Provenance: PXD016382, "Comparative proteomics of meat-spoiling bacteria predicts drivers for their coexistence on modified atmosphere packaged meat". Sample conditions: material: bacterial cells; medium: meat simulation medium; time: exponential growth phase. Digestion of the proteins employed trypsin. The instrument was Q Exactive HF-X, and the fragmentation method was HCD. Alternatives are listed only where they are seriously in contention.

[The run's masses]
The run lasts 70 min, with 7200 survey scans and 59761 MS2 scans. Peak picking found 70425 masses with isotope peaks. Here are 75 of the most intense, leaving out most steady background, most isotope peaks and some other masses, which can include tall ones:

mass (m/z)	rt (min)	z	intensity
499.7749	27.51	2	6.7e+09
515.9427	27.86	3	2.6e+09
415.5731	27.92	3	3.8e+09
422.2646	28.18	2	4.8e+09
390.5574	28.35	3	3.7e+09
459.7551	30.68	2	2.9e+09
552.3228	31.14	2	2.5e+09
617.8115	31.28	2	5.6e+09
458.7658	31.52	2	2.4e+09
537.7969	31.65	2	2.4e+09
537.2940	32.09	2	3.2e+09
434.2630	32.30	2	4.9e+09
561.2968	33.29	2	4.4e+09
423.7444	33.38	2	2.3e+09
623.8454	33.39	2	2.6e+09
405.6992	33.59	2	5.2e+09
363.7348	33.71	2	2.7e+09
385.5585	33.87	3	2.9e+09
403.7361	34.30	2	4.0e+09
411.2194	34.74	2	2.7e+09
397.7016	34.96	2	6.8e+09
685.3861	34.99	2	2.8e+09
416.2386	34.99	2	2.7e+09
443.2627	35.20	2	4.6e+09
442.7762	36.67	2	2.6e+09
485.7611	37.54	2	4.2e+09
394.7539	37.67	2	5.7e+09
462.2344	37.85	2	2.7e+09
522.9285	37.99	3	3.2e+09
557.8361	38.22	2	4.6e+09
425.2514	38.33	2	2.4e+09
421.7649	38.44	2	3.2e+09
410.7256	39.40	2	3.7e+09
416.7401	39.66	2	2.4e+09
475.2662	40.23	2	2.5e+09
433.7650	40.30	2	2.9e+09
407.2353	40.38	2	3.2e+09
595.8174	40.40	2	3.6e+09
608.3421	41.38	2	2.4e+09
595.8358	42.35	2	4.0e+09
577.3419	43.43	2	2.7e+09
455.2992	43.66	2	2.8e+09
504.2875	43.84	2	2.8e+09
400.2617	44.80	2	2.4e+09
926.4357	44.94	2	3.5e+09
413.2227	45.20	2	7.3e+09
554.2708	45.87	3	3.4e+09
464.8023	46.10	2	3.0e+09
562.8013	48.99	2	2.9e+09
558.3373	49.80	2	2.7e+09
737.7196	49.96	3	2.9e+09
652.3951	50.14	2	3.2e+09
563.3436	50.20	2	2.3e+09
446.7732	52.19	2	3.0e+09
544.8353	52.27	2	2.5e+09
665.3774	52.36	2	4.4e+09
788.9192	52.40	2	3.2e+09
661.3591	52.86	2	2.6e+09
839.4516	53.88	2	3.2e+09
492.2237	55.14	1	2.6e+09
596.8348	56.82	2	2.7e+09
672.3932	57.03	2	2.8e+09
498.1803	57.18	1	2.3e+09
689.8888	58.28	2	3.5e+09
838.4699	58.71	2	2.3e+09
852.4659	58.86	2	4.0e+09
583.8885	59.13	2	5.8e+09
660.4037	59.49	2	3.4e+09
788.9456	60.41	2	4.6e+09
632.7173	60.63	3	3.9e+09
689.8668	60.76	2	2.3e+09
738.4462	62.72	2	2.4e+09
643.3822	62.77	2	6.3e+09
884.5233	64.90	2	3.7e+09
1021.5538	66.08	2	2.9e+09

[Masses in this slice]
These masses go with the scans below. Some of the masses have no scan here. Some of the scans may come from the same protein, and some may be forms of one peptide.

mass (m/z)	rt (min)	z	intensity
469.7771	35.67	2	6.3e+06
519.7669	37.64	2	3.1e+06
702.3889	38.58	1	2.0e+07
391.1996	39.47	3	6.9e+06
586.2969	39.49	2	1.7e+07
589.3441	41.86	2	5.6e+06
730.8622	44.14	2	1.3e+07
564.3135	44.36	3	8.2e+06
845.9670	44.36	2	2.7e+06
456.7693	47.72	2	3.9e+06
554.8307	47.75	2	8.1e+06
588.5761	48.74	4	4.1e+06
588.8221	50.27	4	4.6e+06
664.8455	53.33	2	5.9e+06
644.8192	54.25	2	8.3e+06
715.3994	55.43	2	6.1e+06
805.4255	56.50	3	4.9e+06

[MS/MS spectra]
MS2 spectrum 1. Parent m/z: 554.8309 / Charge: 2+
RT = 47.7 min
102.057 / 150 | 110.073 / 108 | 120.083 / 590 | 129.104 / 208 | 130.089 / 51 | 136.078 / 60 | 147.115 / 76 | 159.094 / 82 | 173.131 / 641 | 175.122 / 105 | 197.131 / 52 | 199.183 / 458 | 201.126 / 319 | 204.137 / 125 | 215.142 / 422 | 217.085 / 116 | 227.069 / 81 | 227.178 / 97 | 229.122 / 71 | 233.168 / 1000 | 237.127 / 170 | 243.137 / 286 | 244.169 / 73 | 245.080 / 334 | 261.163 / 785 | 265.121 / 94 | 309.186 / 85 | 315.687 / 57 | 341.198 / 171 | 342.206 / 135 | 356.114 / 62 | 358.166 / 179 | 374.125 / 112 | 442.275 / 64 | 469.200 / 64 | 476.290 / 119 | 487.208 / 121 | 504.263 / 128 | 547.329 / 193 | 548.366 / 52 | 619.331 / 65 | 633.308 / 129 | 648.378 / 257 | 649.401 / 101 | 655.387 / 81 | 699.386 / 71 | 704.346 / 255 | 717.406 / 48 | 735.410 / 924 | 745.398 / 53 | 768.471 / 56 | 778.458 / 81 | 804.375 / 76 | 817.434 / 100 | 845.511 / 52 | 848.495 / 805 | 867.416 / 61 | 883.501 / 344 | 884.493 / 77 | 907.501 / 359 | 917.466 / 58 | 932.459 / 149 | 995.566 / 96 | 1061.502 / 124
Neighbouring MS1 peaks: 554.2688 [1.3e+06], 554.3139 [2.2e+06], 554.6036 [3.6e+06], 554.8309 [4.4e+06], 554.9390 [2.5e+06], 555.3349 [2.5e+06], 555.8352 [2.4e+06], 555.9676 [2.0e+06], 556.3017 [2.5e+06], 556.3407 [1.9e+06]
Fragment annotation: 120.083 = imm(F) | 175.122 = y1 | 233.168 = a2 | 261.163 = b2 | 315.687 = y6-H2O++ | 476.290 = y4 | 547.329 = y5 | 648.378 = y6 | 717.406 = y7-H2O | 735.410 = y7 | 848.495 = y8 | 995.566 = y9
Peptide matches: {"LFISTATISR": 0.99}
Likely interfering peptide: IEDELEDLAEYHGK [z=3] - 147.115 = y1 | 204.137 = y2 | 243.137 = b2 | 341.198 = y3 | 358.166 = b3 | 487.208 = b4 | 504.263 = y4 | 633.308 = y5 | 704.346 = y6 | 817.434 = y7 | 932.459 = y8 | 1061.502 = y9

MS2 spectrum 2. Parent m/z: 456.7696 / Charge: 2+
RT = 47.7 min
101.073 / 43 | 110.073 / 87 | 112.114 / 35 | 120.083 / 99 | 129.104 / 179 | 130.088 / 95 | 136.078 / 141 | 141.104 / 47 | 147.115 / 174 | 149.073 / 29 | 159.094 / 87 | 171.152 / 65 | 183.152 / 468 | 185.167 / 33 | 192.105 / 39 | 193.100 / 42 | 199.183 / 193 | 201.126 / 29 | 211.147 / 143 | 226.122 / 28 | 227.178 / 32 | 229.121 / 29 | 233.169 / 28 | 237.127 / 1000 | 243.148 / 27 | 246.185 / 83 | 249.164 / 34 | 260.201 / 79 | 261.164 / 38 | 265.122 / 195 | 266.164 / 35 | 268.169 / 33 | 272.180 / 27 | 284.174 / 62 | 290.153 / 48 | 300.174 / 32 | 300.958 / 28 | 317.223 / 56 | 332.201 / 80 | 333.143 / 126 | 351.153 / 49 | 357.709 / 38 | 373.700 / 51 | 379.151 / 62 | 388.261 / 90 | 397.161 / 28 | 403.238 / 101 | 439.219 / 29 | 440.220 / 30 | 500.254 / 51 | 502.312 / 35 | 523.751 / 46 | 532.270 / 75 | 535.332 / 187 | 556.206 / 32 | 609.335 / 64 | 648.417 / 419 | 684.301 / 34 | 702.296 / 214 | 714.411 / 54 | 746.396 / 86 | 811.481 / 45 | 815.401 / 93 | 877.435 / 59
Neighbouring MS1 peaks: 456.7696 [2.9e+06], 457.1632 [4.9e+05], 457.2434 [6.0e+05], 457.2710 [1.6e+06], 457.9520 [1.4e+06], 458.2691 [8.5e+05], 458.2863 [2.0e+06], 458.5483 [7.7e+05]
Fragment annotation: 120.083 = imm(F) | 129.104 = y1-H2O | 130.088 = y1-NH3 | 136.078 = imm(Y) | 147.115 = y1 | 233.169 = int. LF-CO | 237.127 = a2 | 246.185 = y2 | 261.164 = int. LF | 265.122 = b2 | 268.169 = y5++ | 290.153 = int. FAA | 317.223 = y3 | 332.201 = int. LFA | 388.261 = y4 | 403.238 = int. LFAA | 535.332 = y5 | 648.417 = y6 | 811.481 = y7
Peptide matches: {"TYLFAAVK": 0.99}

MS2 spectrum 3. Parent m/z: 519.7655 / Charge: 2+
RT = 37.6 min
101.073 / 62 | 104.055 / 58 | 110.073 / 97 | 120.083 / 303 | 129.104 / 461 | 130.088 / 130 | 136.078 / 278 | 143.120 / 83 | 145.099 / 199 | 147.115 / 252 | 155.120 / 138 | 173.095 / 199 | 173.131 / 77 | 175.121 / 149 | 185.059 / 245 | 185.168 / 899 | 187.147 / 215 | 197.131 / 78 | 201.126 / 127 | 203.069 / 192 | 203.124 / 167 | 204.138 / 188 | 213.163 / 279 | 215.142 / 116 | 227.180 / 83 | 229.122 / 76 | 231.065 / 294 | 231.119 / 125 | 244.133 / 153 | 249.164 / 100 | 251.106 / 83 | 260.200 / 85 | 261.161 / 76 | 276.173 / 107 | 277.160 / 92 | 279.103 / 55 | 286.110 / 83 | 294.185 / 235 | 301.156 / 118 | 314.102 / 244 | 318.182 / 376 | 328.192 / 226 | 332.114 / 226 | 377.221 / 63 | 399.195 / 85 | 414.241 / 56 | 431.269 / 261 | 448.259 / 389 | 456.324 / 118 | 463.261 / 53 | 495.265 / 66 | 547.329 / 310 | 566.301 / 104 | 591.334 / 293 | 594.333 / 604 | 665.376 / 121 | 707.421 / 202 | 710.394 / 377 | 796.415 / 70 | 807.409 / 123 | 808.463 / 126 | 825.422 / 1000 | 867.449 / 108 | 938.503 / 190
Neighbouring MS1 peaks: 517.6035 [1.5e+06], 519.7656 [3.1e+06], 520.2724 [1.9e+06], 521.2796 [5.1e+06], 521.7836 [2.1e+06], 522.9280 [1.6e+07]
Fragment annotation: 129.104 = y1-H2O | 130.088 = y1-NH3 | 136.078 = imm(Y) | 147.115 = y1 | 203.069 = a2 | 204.138 = y2 | 231.065 = b2 | 301.156 = y3-NH3 | 314.102 = b3-H2O | 318.182 = y3 | 332.114 = b3 | 414.241 = y4-NH3 | 431.269 = y4 | 594.333 = y5 | 707.421 = y6 | 808.463 = y7
Peptide matches: {"DDTLYINGK": 0.99}

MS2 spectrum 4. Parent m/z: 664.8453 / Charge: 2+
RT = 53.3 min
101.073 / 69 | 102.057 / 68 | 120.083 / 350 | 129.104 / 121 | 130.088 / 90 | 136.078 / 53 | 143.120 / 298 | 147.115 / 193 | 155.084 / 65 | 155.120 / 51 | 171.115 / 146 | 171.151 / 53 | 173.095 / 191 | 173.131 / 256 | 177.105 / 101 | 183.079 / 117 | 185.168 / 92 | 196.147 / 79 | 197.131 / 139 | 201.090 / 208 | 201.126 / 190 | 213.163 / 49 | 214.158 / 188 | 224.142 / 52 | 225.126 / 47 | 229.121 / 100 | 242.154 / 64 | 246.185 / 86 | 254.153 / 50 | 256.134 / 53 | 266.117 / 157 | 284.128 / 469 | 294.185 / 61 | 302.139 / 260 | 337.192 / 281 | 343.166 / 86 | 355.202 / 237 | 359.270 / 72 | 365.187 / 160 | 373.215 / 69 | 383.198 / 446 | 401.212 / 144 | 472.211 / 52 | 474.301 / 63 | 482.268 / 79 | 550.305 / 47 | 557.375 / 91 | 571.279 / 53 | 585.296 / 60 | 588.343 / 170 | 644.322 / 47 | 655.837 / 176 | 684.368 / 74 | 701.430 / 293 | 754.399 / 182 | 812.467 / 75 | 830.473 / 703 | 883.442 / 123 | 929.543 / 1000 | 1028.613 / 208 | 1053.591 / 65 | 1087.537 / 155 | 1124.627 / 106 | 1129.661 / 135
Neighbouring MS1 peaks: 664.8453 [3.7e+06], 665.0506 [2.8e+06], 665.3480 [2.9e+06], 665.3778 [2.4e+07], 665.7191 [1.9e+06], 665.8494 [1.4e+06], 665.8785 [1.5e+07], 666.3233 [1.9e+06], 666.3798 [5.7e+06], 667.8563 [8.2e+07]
Fragment annotation: 101.073 = a1 | 102.057 = imm(E) | 120.083 = imm(F) | 129.104 = y1-H2O | 130.088 = y1-NH3 | 147.115 = y1 | 214.158 = a2 | 224.142 = b2-H2O | 225.126 = b2-NH3 | 242.154 = b2 | 294.185 = y2 | 550.305 = y4 | 655.837 = prec-H2O++ | 754.399 = y6 | 883.442 = y7 | 1087.537 = y9
Peptide matches: {"QLGFEGFQQFK": 0.99}
Likely interfering peptide: EATVVELNDLVK [z=2] - 201.090 = b2 | 246.185 = y2 | 302.139 = b3 | 359.270 = y3 | 401.212 = b4 | 474.301 = y4 | 588.343 = y5 | 701.430 = y6 | 830.473 = y7 | 929.543 = y8 | 1028.613 = y9 | 1129.661 = y10

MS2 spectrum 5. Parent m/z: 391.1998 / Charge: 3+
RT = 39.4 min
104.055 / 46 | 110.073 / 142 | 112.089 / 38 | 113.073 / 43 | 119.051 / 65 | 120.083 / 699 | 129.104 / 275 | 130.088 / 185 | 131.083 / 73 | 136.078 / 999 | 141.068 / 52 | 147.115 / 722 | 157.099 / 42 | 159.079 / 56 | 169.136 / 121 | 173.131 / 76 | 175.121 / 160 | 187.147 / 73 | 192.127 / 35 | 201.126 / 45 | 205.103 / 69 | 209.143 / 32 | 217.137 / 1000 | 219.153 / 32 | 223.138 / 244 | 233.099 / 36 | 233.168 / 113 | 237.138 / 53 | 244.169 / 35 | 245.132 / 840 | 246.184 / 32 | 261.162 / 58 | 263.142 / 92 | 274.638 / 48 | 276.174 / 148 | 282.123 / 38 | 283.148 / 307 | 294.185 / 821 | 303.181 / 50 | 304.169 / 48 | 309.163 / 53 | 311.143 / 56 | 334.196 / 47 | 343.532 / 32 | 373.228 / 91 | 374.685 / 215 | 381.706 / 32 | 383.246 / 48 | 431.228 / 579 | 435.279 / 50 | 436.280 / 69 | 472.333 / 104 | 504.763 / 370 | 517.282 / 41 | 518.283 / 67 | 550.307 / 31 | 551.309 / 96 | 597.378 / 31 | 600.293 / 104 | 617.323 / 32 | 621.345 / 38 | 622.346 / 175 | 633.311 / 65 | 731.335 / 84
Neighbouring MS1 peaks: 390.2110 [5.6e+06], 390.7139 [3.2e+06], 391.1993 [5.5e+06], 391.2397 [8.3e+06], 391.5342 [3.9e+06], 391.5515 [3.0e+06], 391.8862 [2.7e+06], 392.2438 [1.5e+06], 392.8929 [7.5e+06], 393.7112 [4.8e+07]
Fragment annotation: 104.055 = imm(M) | 112.089 = imm(R-NH3) | 120.083 = imm(F) | 136.078 = imm(Y) | 175.121 = y1 | 223.138 = y3++ | 283.148 = a2 | 309.163 = y5++ | 311.143 = b2 | 374.685 = y6++ | 431.228 = y7++ | 504.763 = y8++ | 600.293 = y5-NH3 | 617.323 = y5 | 731.335 = y6-NH3
Peptide matches: {"YFLMGDNRR": 0.99}

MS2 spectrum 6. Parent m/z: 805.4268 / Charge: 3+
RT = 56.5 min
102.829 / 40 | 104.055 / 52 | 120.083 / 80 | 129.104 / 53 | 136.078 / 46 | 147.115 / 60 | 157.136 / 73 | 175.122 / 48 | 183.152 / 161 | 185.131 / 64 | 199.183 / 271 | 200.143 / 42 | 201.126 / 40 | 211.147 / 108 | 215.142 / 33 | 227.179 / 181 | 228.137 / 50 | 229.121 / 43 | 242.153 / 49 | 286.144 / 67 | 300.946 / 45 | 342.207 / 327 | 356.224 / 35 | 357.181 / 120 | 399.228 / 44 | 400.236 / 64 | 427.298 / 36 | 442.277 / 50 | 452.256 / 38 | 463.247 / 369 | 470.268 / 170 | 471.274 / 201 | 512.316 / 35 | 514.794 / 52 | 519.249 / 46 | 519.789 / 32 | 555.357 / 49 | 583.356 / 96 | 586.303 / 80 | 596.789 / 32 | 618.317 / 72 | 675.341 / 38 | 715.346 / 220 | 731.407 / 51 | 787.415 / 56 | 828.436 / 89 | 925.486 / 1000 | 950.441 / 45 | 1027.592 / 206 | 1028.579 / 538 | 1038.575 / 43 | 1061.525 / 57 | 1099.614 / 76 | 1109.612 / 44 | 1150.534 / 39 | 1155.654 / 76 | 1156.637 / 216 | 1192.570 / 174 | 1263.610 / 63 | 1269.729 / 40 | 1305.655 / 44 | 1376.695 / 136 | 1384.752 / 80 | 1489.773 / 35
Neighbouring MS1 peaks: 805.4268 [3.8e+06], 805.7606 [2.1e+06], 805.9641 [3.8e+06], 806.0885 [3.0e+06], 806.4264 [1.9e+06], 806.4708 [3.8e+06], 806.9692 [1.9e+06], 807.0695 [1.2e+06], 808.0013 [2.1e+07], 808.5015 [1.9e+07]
Fragment annotation: 104.055 = imm(M) | 120.083 = imm(F) | 157.136 = int. IA-CO | 175.122 = y1 | 183.152 = int. IP-CO | 185.131 = int. IA | 199.183 = a2 | 211.147 = int. IP | 227.179 = b2 | 356.224 = b3 | 400.236 = y3 | 463.247 = y8++ | 471.274 = y4 | 519.789 = y9++ | 586.303 = y5 | 596.789 = b10++ | 715.346 = y6 | 828.436 = y7 | 925.486 = y8 | 1038.575 = y9 | 1061.525 = b9 | 1109.612 = y10 | 1192.570 = b10 | 1305.655 = b11 | 1376.695 = b12 | 1489.773 = b13
Peptide matches: {"LIEAFEDKDMIAIPIEDAPQR": 0.99}
Likely interfering peptide: LLDLGAPSIIVQNEK [z=2] - 147.115 = y1 | 342.207 = b3 | 512.316 = b5 | 583.356 = b6 | 1027.592 = y9 | 1155.654 = y11

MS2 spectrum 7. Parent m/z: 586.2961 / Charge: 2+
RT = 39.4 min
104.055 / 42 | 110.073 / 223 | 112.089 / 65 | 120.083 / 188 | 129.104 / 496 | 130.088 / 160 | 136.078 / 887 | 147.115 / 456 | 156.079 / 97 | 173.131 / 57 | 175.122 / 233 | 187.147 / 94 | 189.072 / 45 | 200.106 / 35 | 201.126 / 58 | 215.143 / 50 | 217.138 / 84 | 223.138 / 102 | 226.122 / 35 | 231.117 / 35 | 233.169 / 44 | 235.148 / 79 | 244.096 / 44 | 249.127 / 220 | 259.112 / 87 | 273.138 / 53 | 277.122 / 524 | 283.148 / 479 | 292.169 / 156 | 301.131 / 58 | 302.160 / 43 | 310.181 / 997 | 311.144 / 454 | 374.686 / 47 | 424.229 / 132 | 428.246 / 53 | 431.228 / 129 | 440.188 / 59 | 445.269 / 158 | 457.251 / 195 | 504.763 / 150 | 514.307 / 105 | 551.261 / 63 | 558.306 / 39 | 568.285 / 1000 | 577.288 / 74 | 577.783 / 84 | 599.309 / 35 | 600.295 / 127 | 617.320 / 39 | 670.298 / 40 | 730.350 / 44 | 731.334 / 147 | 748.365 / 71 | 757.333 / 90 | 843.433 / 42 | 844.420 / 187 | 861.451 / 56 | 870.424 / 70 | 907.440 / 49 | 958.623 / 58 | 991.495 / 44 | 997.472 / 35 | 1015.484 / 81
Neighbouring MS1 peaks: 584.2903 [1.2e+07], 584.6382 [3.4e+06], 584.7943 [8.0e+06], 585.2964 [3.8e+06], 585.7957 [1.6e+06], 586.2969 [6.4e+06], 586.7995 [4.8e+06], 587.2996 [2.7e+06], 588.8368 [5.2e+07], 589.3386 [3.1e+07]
Same neutral mass as scan 5, at another charge and at about the same time. Shared peaks include scan 5's b2, y1, y5, y6++, y7++ and y8++.
Fragment annotation: 104.055 = imm(M) | 112.089 = imm(R-NH3) | 120.083 = imm(F) | 136.078 = imm(Y) | 175.122 = y1 | 283.148 = a2 | 302.160 = int. LMG | 311.144 = b2 | 374.686 = y6++ | 424.229 = b3 | 428.246 = y3-NH3 | 431.228 = y7++ | 445.269 = y3 | 504.763 = y8++ | 577.288 = prec-H2O++ | 577.783 = prec-NH3++ | 599.309 = y5-H2O | 600.295 = y5-NH3 | 617.320 = y5 | 730.350 = y6-H2O | 731.334 = y6-NH3 | 748.365 = y6 | 843.433 = y7-H2O | 844.420 = y7-NH3 | 861.451 = y7 | 991.495 = y8-NH3 | 997.472 = b8
Peptide matches: {"YFLMGDNRR": 0.99}

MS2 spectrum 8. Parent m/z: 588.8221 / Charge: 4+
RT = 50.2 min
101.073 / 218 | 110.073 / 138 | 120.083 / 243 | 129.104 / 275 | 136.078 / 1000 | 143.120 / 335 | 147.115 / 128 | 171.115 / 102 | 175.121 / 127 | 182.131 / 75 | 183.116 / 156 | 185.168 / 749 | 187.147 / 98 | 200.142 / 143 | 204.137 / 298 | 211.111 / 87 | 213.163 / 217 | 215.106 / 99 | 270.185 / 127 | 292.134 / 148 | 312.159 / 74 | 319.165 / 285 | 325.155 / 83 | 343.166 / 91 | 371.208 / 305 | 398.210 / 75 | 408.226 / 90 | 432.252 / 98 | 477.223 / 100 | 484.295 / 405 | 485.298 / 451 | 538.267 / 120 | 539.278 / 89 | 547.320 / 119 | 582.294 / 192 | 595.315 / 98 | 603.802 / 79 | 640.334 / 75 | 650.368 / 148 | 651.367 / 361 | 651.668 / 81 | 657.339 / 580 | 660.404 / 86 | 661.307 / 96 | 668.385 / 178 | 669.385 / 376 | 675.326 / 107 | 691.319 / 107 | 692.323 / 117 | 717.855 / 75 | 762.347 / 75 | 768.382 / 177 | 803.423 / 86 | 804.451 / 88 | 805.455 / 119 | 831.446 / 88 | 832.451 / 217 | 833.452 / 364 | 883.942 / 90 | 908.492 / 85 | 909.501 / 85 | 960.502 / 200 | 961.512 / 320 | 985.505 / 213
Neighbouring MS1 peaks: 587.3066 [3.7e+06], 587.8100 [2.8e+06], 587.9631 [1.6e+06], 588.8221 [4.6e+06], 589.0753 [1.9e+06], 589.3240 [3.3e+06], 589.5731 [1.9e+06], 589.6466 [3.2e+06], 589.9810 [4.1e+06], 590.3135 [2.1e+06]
Fragment annotation: 129.104 = y1-H2O | 136.078 = imm(Y) | 147.115 = y1 | 185.168 = a2 | 204.137 = y2 | 213.163 = b2 | 270.185 = b3 | 319.165 = y3 | 398.210 = int. PGDK | 432.252 = y4 | 595.315 = y5 | 640.334 = int. PGDKLE | 657.339 = y17+++ | 985.505 = y17++
Peptide matches: {"VIGLPGDKLEYKDDTLYIN[+0.9840]GK": 0.90}

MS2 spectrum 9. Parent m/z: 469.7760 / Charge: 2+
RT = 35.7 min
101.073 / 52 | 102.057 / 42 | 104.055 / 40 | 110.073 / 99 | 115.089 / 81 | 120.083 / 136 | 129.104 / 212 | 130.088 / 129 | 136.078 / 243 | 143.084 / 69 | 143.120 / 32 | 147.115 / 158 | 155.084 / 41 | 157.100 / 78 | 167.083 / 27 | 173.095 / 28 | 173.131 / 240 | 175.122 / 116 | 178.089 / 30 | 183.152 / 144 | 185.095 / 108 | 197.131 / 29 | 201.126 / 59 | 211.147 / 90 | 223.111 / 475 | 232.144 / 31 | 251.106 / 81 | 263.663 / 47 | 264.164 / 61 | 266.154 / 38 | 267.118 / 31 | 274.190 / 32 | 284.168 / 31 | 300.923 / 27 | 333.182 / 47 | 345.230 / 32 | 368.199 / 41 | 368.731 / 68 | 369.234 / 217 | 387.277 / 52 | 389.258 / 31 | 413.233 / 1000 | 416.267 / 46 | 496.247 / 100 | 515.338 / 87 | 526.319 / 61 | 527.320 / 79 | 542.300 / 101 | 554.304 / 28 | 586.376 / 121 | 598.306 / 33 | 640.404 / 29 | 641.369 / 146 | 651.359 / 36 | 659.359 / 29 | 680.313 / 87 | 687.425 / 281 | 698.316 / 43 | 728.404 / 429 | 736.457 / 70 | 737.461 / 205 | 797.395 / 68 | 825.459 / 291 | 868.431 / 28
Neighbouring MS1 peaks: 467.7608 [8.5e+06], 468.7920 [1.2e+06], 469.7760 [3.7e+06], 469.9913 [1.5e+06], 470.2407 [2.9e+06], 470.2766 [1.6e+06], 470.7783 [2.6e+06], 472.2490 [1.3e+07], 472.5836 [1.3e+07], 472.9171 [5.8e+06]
Fragment annotation: -
Peptide matches: unknown

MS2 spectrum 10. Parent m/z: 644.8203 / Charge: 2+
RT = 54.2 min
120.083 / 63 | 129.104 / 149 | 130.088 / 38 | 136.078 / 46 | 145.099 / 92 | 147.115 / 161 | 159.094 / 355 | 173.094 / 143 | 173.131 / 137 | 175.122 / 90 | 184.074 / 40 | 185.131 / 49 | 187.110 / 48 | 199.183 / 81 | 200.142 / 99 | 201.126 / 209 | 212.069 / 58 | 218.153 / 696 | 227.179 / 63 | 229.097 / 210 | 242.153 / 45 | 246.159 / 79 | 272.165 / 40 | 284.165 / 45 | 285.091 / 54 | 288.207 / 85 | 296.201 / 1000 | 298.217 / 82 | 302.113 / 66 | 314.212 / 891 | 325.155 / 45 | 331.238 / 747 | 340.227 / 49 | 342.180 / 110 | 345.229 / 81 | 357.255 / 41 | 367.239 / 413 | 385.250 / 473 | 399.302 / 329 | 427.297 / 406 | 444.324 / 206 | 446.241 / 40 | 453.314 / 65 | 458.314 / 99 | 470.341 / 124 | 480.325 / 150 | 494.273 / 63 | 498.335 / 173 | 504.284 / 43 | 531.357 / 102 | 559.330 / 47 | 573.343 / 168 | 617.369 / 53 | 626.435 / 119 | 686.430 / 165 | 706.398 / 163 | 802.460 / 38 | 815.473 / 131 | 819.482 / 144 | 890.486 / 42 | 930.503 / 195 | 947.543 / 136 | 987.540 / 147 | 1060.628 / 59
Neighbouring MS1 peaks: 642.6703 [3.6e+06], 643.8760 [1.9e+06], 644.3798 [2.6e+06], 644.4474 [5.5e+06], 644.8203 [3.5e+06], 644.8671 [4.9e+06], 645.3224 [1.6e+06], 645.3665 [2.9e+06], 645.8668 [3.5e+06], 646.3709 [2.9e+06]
Fragment annotation: 159.094 = imm(W) | 175.122 = y1 | 246.159 = y2 | 345.229 = y3 | 458.314 = y4 | 573.343 = y5 | 686.430 = y6 | 815.473 = y7 | 930.503 = y8
Peptide matches: {"GDWDELDIVAR": 0.90}
Likely interfering peptide: NNLQIFIEAAR [z=2] - 229.097 = b2 | 342.180 = b3 | 446.241 = y4 | 559.330 = y5 | 706.398 = y6 | 819.482 = y7 | 947.543 = y8 | 1060.628 = y9

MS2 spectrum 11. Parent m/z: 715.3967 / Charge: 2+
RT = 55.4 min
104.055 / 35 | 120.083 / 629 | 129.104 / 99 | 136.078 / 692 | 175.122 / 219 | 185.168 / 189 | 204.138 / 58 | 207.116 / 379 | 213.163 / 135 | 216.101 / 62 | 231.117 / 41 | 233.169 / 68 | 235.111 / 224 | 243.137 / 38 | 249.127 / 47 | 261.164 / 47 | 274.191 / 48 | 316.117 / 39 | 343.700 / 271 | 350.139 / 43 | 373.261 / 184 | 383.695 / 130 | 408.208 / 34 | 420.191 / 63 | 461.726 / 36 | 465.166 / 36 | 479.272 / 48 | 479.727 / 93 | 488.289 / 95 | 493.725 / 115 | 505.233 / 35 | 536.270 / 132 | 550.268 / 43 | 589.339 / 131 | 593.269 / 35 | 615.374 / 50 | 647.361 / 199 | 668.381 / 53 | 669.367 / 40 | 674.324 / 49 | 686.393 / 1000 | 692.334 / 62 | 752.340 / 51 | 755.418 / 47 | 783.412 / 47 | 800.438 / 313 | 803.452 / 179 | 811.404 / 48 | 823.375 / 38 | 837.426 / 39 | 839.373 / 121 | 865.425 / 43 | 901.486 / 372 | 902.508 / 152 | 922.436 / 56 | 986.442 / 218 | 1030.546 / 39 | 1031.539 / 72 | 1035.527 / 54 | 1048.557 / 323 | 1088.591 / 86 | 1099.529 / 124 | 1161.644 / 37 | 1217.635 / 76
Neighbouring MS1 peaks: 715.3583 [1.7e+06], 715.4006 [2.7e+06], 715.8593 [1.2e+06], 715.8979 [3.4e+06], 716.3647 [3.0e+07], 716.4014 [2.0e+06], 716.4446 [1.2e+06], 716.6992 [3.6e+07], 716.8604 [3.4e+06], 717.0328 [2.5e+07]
Fragment annotation: 120.083 = imm(F) | 175.122 = y1 | 185.168 = a2 | 213.163 = b2 | 316.117 = int. EGE | 420.191 = y3-NH3 | 647.361 = y5 | 803.452 = y7 | 1088.591 = y10 | 1217.635 = y11
Peptide matches: {"VLEGEVGVPLFDR": 0.99}
Likely interfering peptide: YADDKVM[+15.9949]FLFTNPTDVVR [z=3] - 235.111 = b2 | 274.191 = y2 | 350.139 = b3 | 373.261 = y3 | 465.166 = b4 | 488.289 = y4 | 589.339 = y5 | 593.269 = b5 | 686.393 = y6 | 692.334 = b6 | 800.438 = y7 | 839.373 = b7 | 901.486 = y8 | 986.442 = b8 | 1048.557 = y9 | 1099.529 = b9 | 1161.644 = y10

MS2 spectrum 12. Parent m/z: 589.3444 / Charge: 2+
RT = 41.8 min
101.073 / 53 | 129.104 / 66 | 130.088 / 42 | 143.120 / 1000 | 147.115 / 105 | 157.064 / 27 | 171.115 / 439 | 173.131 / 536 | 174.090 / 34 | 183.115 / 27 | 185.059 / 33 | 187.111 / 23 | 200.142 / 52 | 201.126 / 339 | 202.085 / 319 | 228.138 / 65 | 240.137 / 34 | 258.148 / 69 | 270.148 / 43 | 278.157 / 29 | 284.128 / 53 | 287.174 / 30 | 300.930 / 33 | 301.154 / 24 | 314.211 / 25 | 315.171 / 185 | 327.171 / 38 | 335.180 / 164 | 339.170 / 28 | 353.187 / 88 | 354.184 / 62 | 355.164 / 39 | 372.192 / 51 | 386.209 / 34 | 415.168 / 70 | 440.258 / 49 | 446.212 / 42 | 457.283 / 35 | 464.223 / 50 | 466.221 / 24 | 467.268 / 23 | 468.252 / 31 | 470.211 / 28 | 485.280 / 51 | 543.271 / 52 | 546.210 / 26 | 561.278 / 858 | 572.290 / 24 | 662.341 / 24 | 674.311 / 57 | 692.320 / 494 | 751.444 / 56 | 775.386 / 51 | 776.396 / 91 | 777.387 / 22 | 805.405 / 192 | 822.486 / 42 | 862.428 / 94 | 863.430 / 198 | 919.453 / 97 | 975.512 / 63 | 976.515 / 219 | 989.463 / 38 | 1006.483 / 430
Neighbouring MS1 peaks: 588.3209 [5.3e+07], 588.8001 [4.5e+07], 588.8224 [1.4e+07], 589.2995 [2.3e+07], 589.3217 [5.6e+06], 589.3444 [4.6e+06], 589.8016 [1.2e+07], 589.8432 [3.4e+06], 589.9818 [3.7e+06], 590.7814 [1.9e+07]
Fragment annotation: 130.088 = y1-NH3 | 147.115 = y1 | 200.142 = a2 | 228.138 = b2 | 339.170 = b3-NH3 | 751.444 = y6 | 822.486 = y7
Peptide matches: {"LNQATNYLIK": 0.90}

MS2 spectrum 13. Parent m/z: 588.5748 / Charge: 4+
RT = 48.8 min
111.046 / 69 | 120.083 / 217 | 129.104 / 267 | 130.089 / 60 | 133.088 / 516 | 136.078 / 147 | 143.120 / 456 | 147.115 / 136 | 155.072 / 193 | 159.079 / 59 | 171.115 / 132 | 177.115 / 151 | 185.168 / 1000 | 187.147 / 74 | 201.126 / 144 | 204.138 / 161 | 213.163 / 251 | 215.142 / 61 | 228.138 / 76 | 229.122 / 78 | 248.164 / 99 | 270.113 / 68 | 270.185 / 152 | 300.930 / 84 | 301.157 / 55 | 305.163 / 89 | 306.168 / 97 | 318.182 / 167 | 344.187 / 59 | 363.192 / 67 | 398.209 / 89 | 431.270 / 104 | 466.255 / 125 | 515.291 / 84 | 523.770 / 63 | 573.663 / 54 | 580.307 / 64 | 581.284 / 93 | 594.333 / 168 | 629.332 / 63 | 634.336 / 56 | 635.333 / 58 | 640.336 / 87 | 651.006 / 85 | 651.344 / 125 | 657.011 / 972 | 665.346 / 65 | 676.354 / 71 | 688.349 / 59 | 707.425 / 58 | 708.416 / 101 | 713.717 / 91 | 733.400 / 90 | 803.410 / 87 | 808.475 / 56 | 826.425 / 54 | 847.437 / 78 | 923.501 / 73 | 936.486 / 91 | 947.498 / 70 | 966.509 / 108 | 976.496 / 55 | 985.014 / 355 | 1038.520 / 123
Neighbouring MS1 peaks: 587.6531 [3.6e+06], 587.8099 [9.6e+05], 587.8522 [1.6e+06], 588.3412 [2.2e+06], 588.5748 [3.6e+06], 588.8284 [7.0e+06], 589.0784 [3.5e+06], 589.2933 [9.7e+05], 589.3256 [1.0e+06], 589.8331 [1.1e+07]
Compared with scan 8, this peptide measures about 0.99 Da lighter. Shared peaks include scan 8's b2, b3, y1 and y2. Moved by the same mass, divided by the ion's charge: that scan's y3 to 318.182, y4 to 431.270, y5 to 594.333, y17++ to 985.014, y17+++ to 657.011.
Fragment annotation: 129.104 = y1-H2O | 130.089 = y1-NH3 | 136.078 = imm(Y) | 143.120 = int. IG-CO | 147.115 = y1 | 171.115 = int. IG | 185.168 = a2 | 187.147 = int. TL-CO | 204.138 = y2 | 213.163 = b2 | 215.142 = int. TL | 228.138 = int. IN | 270.113 = int. PGD | 270.185 = b3 | 301.157 = y3-NH3 | 318.182 = y3 | 398.209 = int. PGDK | 431.270 = y4 | 594.333 = y5 | 640.336 = int. PGDKLE | 657.011 = y17+++ | 665.346 = y11++ | 707.425 = y6 | 713.717 = y19+++ | 808.475 = y7 | 923.501 = y8 | 936.486 = y16++ | 976.496 = y17-NH3++ | 985.014 = y17++ | 1038.520 = y9
Peptide matches: {"VIGLPGDKLEYKDDTLYINGK": 0.99}

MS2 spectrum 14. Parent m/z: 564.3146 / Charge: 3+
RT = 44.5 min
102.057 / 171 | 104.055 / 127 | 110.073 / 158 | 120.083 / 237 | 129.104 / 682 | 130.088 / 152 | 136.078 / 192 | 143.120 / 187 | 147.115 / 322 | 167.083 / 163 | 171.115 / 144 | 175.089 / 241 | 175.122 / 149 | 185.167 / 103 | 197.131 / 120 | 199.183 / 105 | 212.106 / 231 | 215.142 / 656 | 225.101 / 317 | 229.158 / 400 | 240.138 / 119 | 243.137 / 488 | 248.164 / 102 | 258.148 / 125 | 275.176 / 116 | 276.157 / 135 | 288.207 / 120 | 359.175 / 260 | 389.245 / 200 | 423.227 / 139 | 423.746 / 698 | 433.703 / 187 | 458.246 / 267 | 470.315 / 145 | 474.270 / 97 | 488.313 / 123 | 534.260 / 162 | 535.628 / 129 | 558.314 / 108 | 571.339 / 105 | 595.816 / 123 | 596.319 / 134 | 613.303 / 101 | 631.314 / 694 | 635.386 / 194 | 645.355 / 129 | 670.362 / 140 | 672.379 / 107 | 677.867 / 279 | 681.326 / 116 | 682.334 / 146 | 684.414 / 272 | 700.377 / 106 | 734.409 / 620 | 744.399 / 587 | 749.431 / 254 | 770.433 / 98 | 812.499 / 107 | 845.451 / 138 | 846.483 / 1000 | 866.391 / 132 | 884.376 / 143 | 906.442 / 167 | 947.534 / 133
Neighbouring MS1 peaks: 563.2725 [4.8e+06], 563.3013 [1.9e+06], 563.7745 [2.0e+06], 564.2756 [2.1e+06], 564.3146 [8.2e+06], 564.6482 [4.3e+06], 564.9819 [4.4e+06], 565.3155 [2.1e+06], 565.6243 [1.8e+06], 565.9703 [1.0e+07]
Fragment annotation: 102.057 = imm(E) | 120.083 = imm(F) | 129.104 = y1-H2O | 130.088 = y1-NH3 | 147.115 = y1 | 240.138 = b2-NH3 | 258.148 = y2-H2O | 276.157 = y2 | 359.175 = int. PNF | 389.245 = y3 | 423.227 = b8++ | 423.746 = y7++ | 458.246 = int. PNFV | 474.270 = y8++ | 488.313 = y4 | 558.314 = prec-H2O+++ | 613.303 = b6-H2O | 631.314 = b6 | 635.386 = y5 | 700.377 = int. PNFVIE | 744.399 = b7 | 749.431 = y6 | 845.451 = b8 | 846.483 = y7 | 947.534 = y8
Peptide matches: {"KQESSALTPNFVIEK": 0.99}

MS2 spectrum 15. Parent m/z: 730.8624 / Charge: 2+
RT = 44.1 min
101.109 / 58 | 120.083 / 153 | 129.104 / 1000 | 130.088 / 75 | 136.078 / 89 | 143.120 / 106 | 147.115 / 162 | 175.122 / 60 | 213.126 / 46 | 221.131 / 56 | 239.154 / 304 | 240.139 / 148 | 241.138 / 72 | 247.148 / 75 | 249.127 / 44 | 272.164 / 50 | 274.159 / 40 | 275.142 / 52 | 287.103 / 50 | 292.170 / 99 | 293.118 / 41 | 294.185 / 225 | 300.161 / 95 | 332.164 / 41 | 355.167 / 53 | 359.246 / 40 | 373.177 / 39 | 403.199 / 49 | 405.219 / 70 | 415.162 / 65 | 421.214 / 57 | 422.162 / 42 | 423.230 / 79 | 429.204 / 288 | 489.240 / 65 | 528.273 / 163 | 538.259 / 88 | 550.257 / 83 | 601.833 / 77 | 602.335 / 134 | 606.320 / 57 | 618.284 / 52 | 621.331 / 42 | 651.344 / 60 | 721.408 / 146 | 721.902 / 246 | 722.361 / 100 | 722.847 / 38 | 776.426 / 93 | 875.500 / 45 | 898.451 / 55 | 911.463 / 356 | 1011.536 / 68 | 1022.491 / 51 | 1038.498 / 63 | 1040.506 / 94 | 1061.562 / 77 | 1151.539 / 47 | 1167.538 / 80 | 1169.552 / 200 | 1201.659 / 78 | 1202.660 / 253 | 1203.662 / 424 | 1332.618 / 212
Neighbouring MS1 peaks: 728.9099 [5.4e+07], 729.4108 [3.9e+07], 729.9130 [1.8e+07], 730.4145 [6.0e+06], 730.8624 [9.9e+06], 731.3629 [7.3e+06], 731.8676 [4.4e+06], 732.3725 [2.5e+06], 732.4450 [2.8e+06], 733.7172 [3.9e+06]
Fragment annotation: 101.109 = a1 | 120.083 = imm(F) | 129.104 = y1-H2O | 130.088 = y1-NH3 | 136.078 = imm(Y) | 147.115 = y1 | 274.159 = b2-H2O | 275.142 = b2-NH3 | 292.170 = b2 | 294.185 = y2 | 403.199 = b3-H2O | 405.219 = y3-H2O | 421.214 = b3 | 422.162 = int. YEE | 423.230 = y3 | 489.240 = int. PYLD | 538.259 = y4 | 550.257 = b4 | 618.284 = int. PYLDE | 651.344 = y5 | 911.463 = y7 | 1022.491 = y8-H2O | 1038.498 = b8 | 1040.506 = y8 | 1151.539 = y9-H2O | 1167.538 = b9 | 1169.552 = y9 | 1332.618 = y10
Peptide matches: {"KYEEPYLDEFK": 0.99}
Likely interfering peptide: DNGIDAVAVTGDVSK [z=2] - 287.103 = b3 | 606.320 = y6 | 776.426 = y8 | 875.500 = y9 | 1061.562 = y11

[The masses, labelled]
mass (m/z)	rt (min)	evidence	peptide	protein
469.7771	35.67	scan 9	unknown	-
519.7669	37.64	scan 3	DDTLYINGK	lepB
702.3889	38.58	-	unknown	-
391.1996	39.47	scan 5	YFLMGDNRR	lepB
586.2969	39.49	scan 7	YFLMGDNRR	lepB
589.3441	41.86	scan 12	LNQATNYLIK	MurR/RpiR family transcriptional regulator (A0A1D2LS21)
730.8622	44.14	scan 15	KYEEPYLDEFK	lepB
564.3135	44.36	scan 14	KQESSALTPNFVIEK	lepB
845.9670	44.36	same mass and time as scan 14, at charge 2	KQESSALTPNFVIEK	lepB
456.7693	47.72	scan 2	TYLFAAVK	lepB
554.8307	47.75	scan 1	LFISTATISR	MurR/RpiR family transcriptional regulator (A0A1D2LS21)
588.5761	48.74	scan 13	VIGLPGDKLEYKDDTLYINGK	lepB
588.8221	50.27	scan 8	VIGLPGDKLEYKDDTLYIN[+0.9840]GK	lepB
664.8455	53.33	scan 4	QLGFEGFQQFK	MurR/RpiR family transcriptional regulator (A0A1D2LS21)
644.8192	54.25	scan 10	GDWDELDIVAR	MurR/RpiR family transcriptional regulator (A0A1D2LS21)
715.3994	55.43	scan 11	VLEGEVGVPLFDR	LysR family transcriptional regulator (A0A1D2LNS2)
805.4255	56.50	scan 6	LIEAFEDKDMIAIPIEDAPQR	LysR family transcriptional regulator (A0A1D2LNS2)

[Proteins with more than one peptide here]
- Scans 1, 4, 10 and 12: 4 peptides of MurR/RpiR family transcriptional regulator (CNY62_00735, A0A1D2LS21). These scans cover residues 45-54, 58-68, 114-123 and 157-167 of its 259 residues.
- Scans 2, 3, 5, 7, 8, 13, 14 and 15: 6 peptides of Signal peptidase I (lepB, A0A1D2KW30). These scans cover residues 27-34, 80-126 and 132-140 of its 168 residues.
- Scans 6 and 11: 2 peptides of LysR family transcriptional regulator (CNY62_04970, A0A1D2LNS2). These scans cover residues 38-50 and 242-262 of its 292 residues.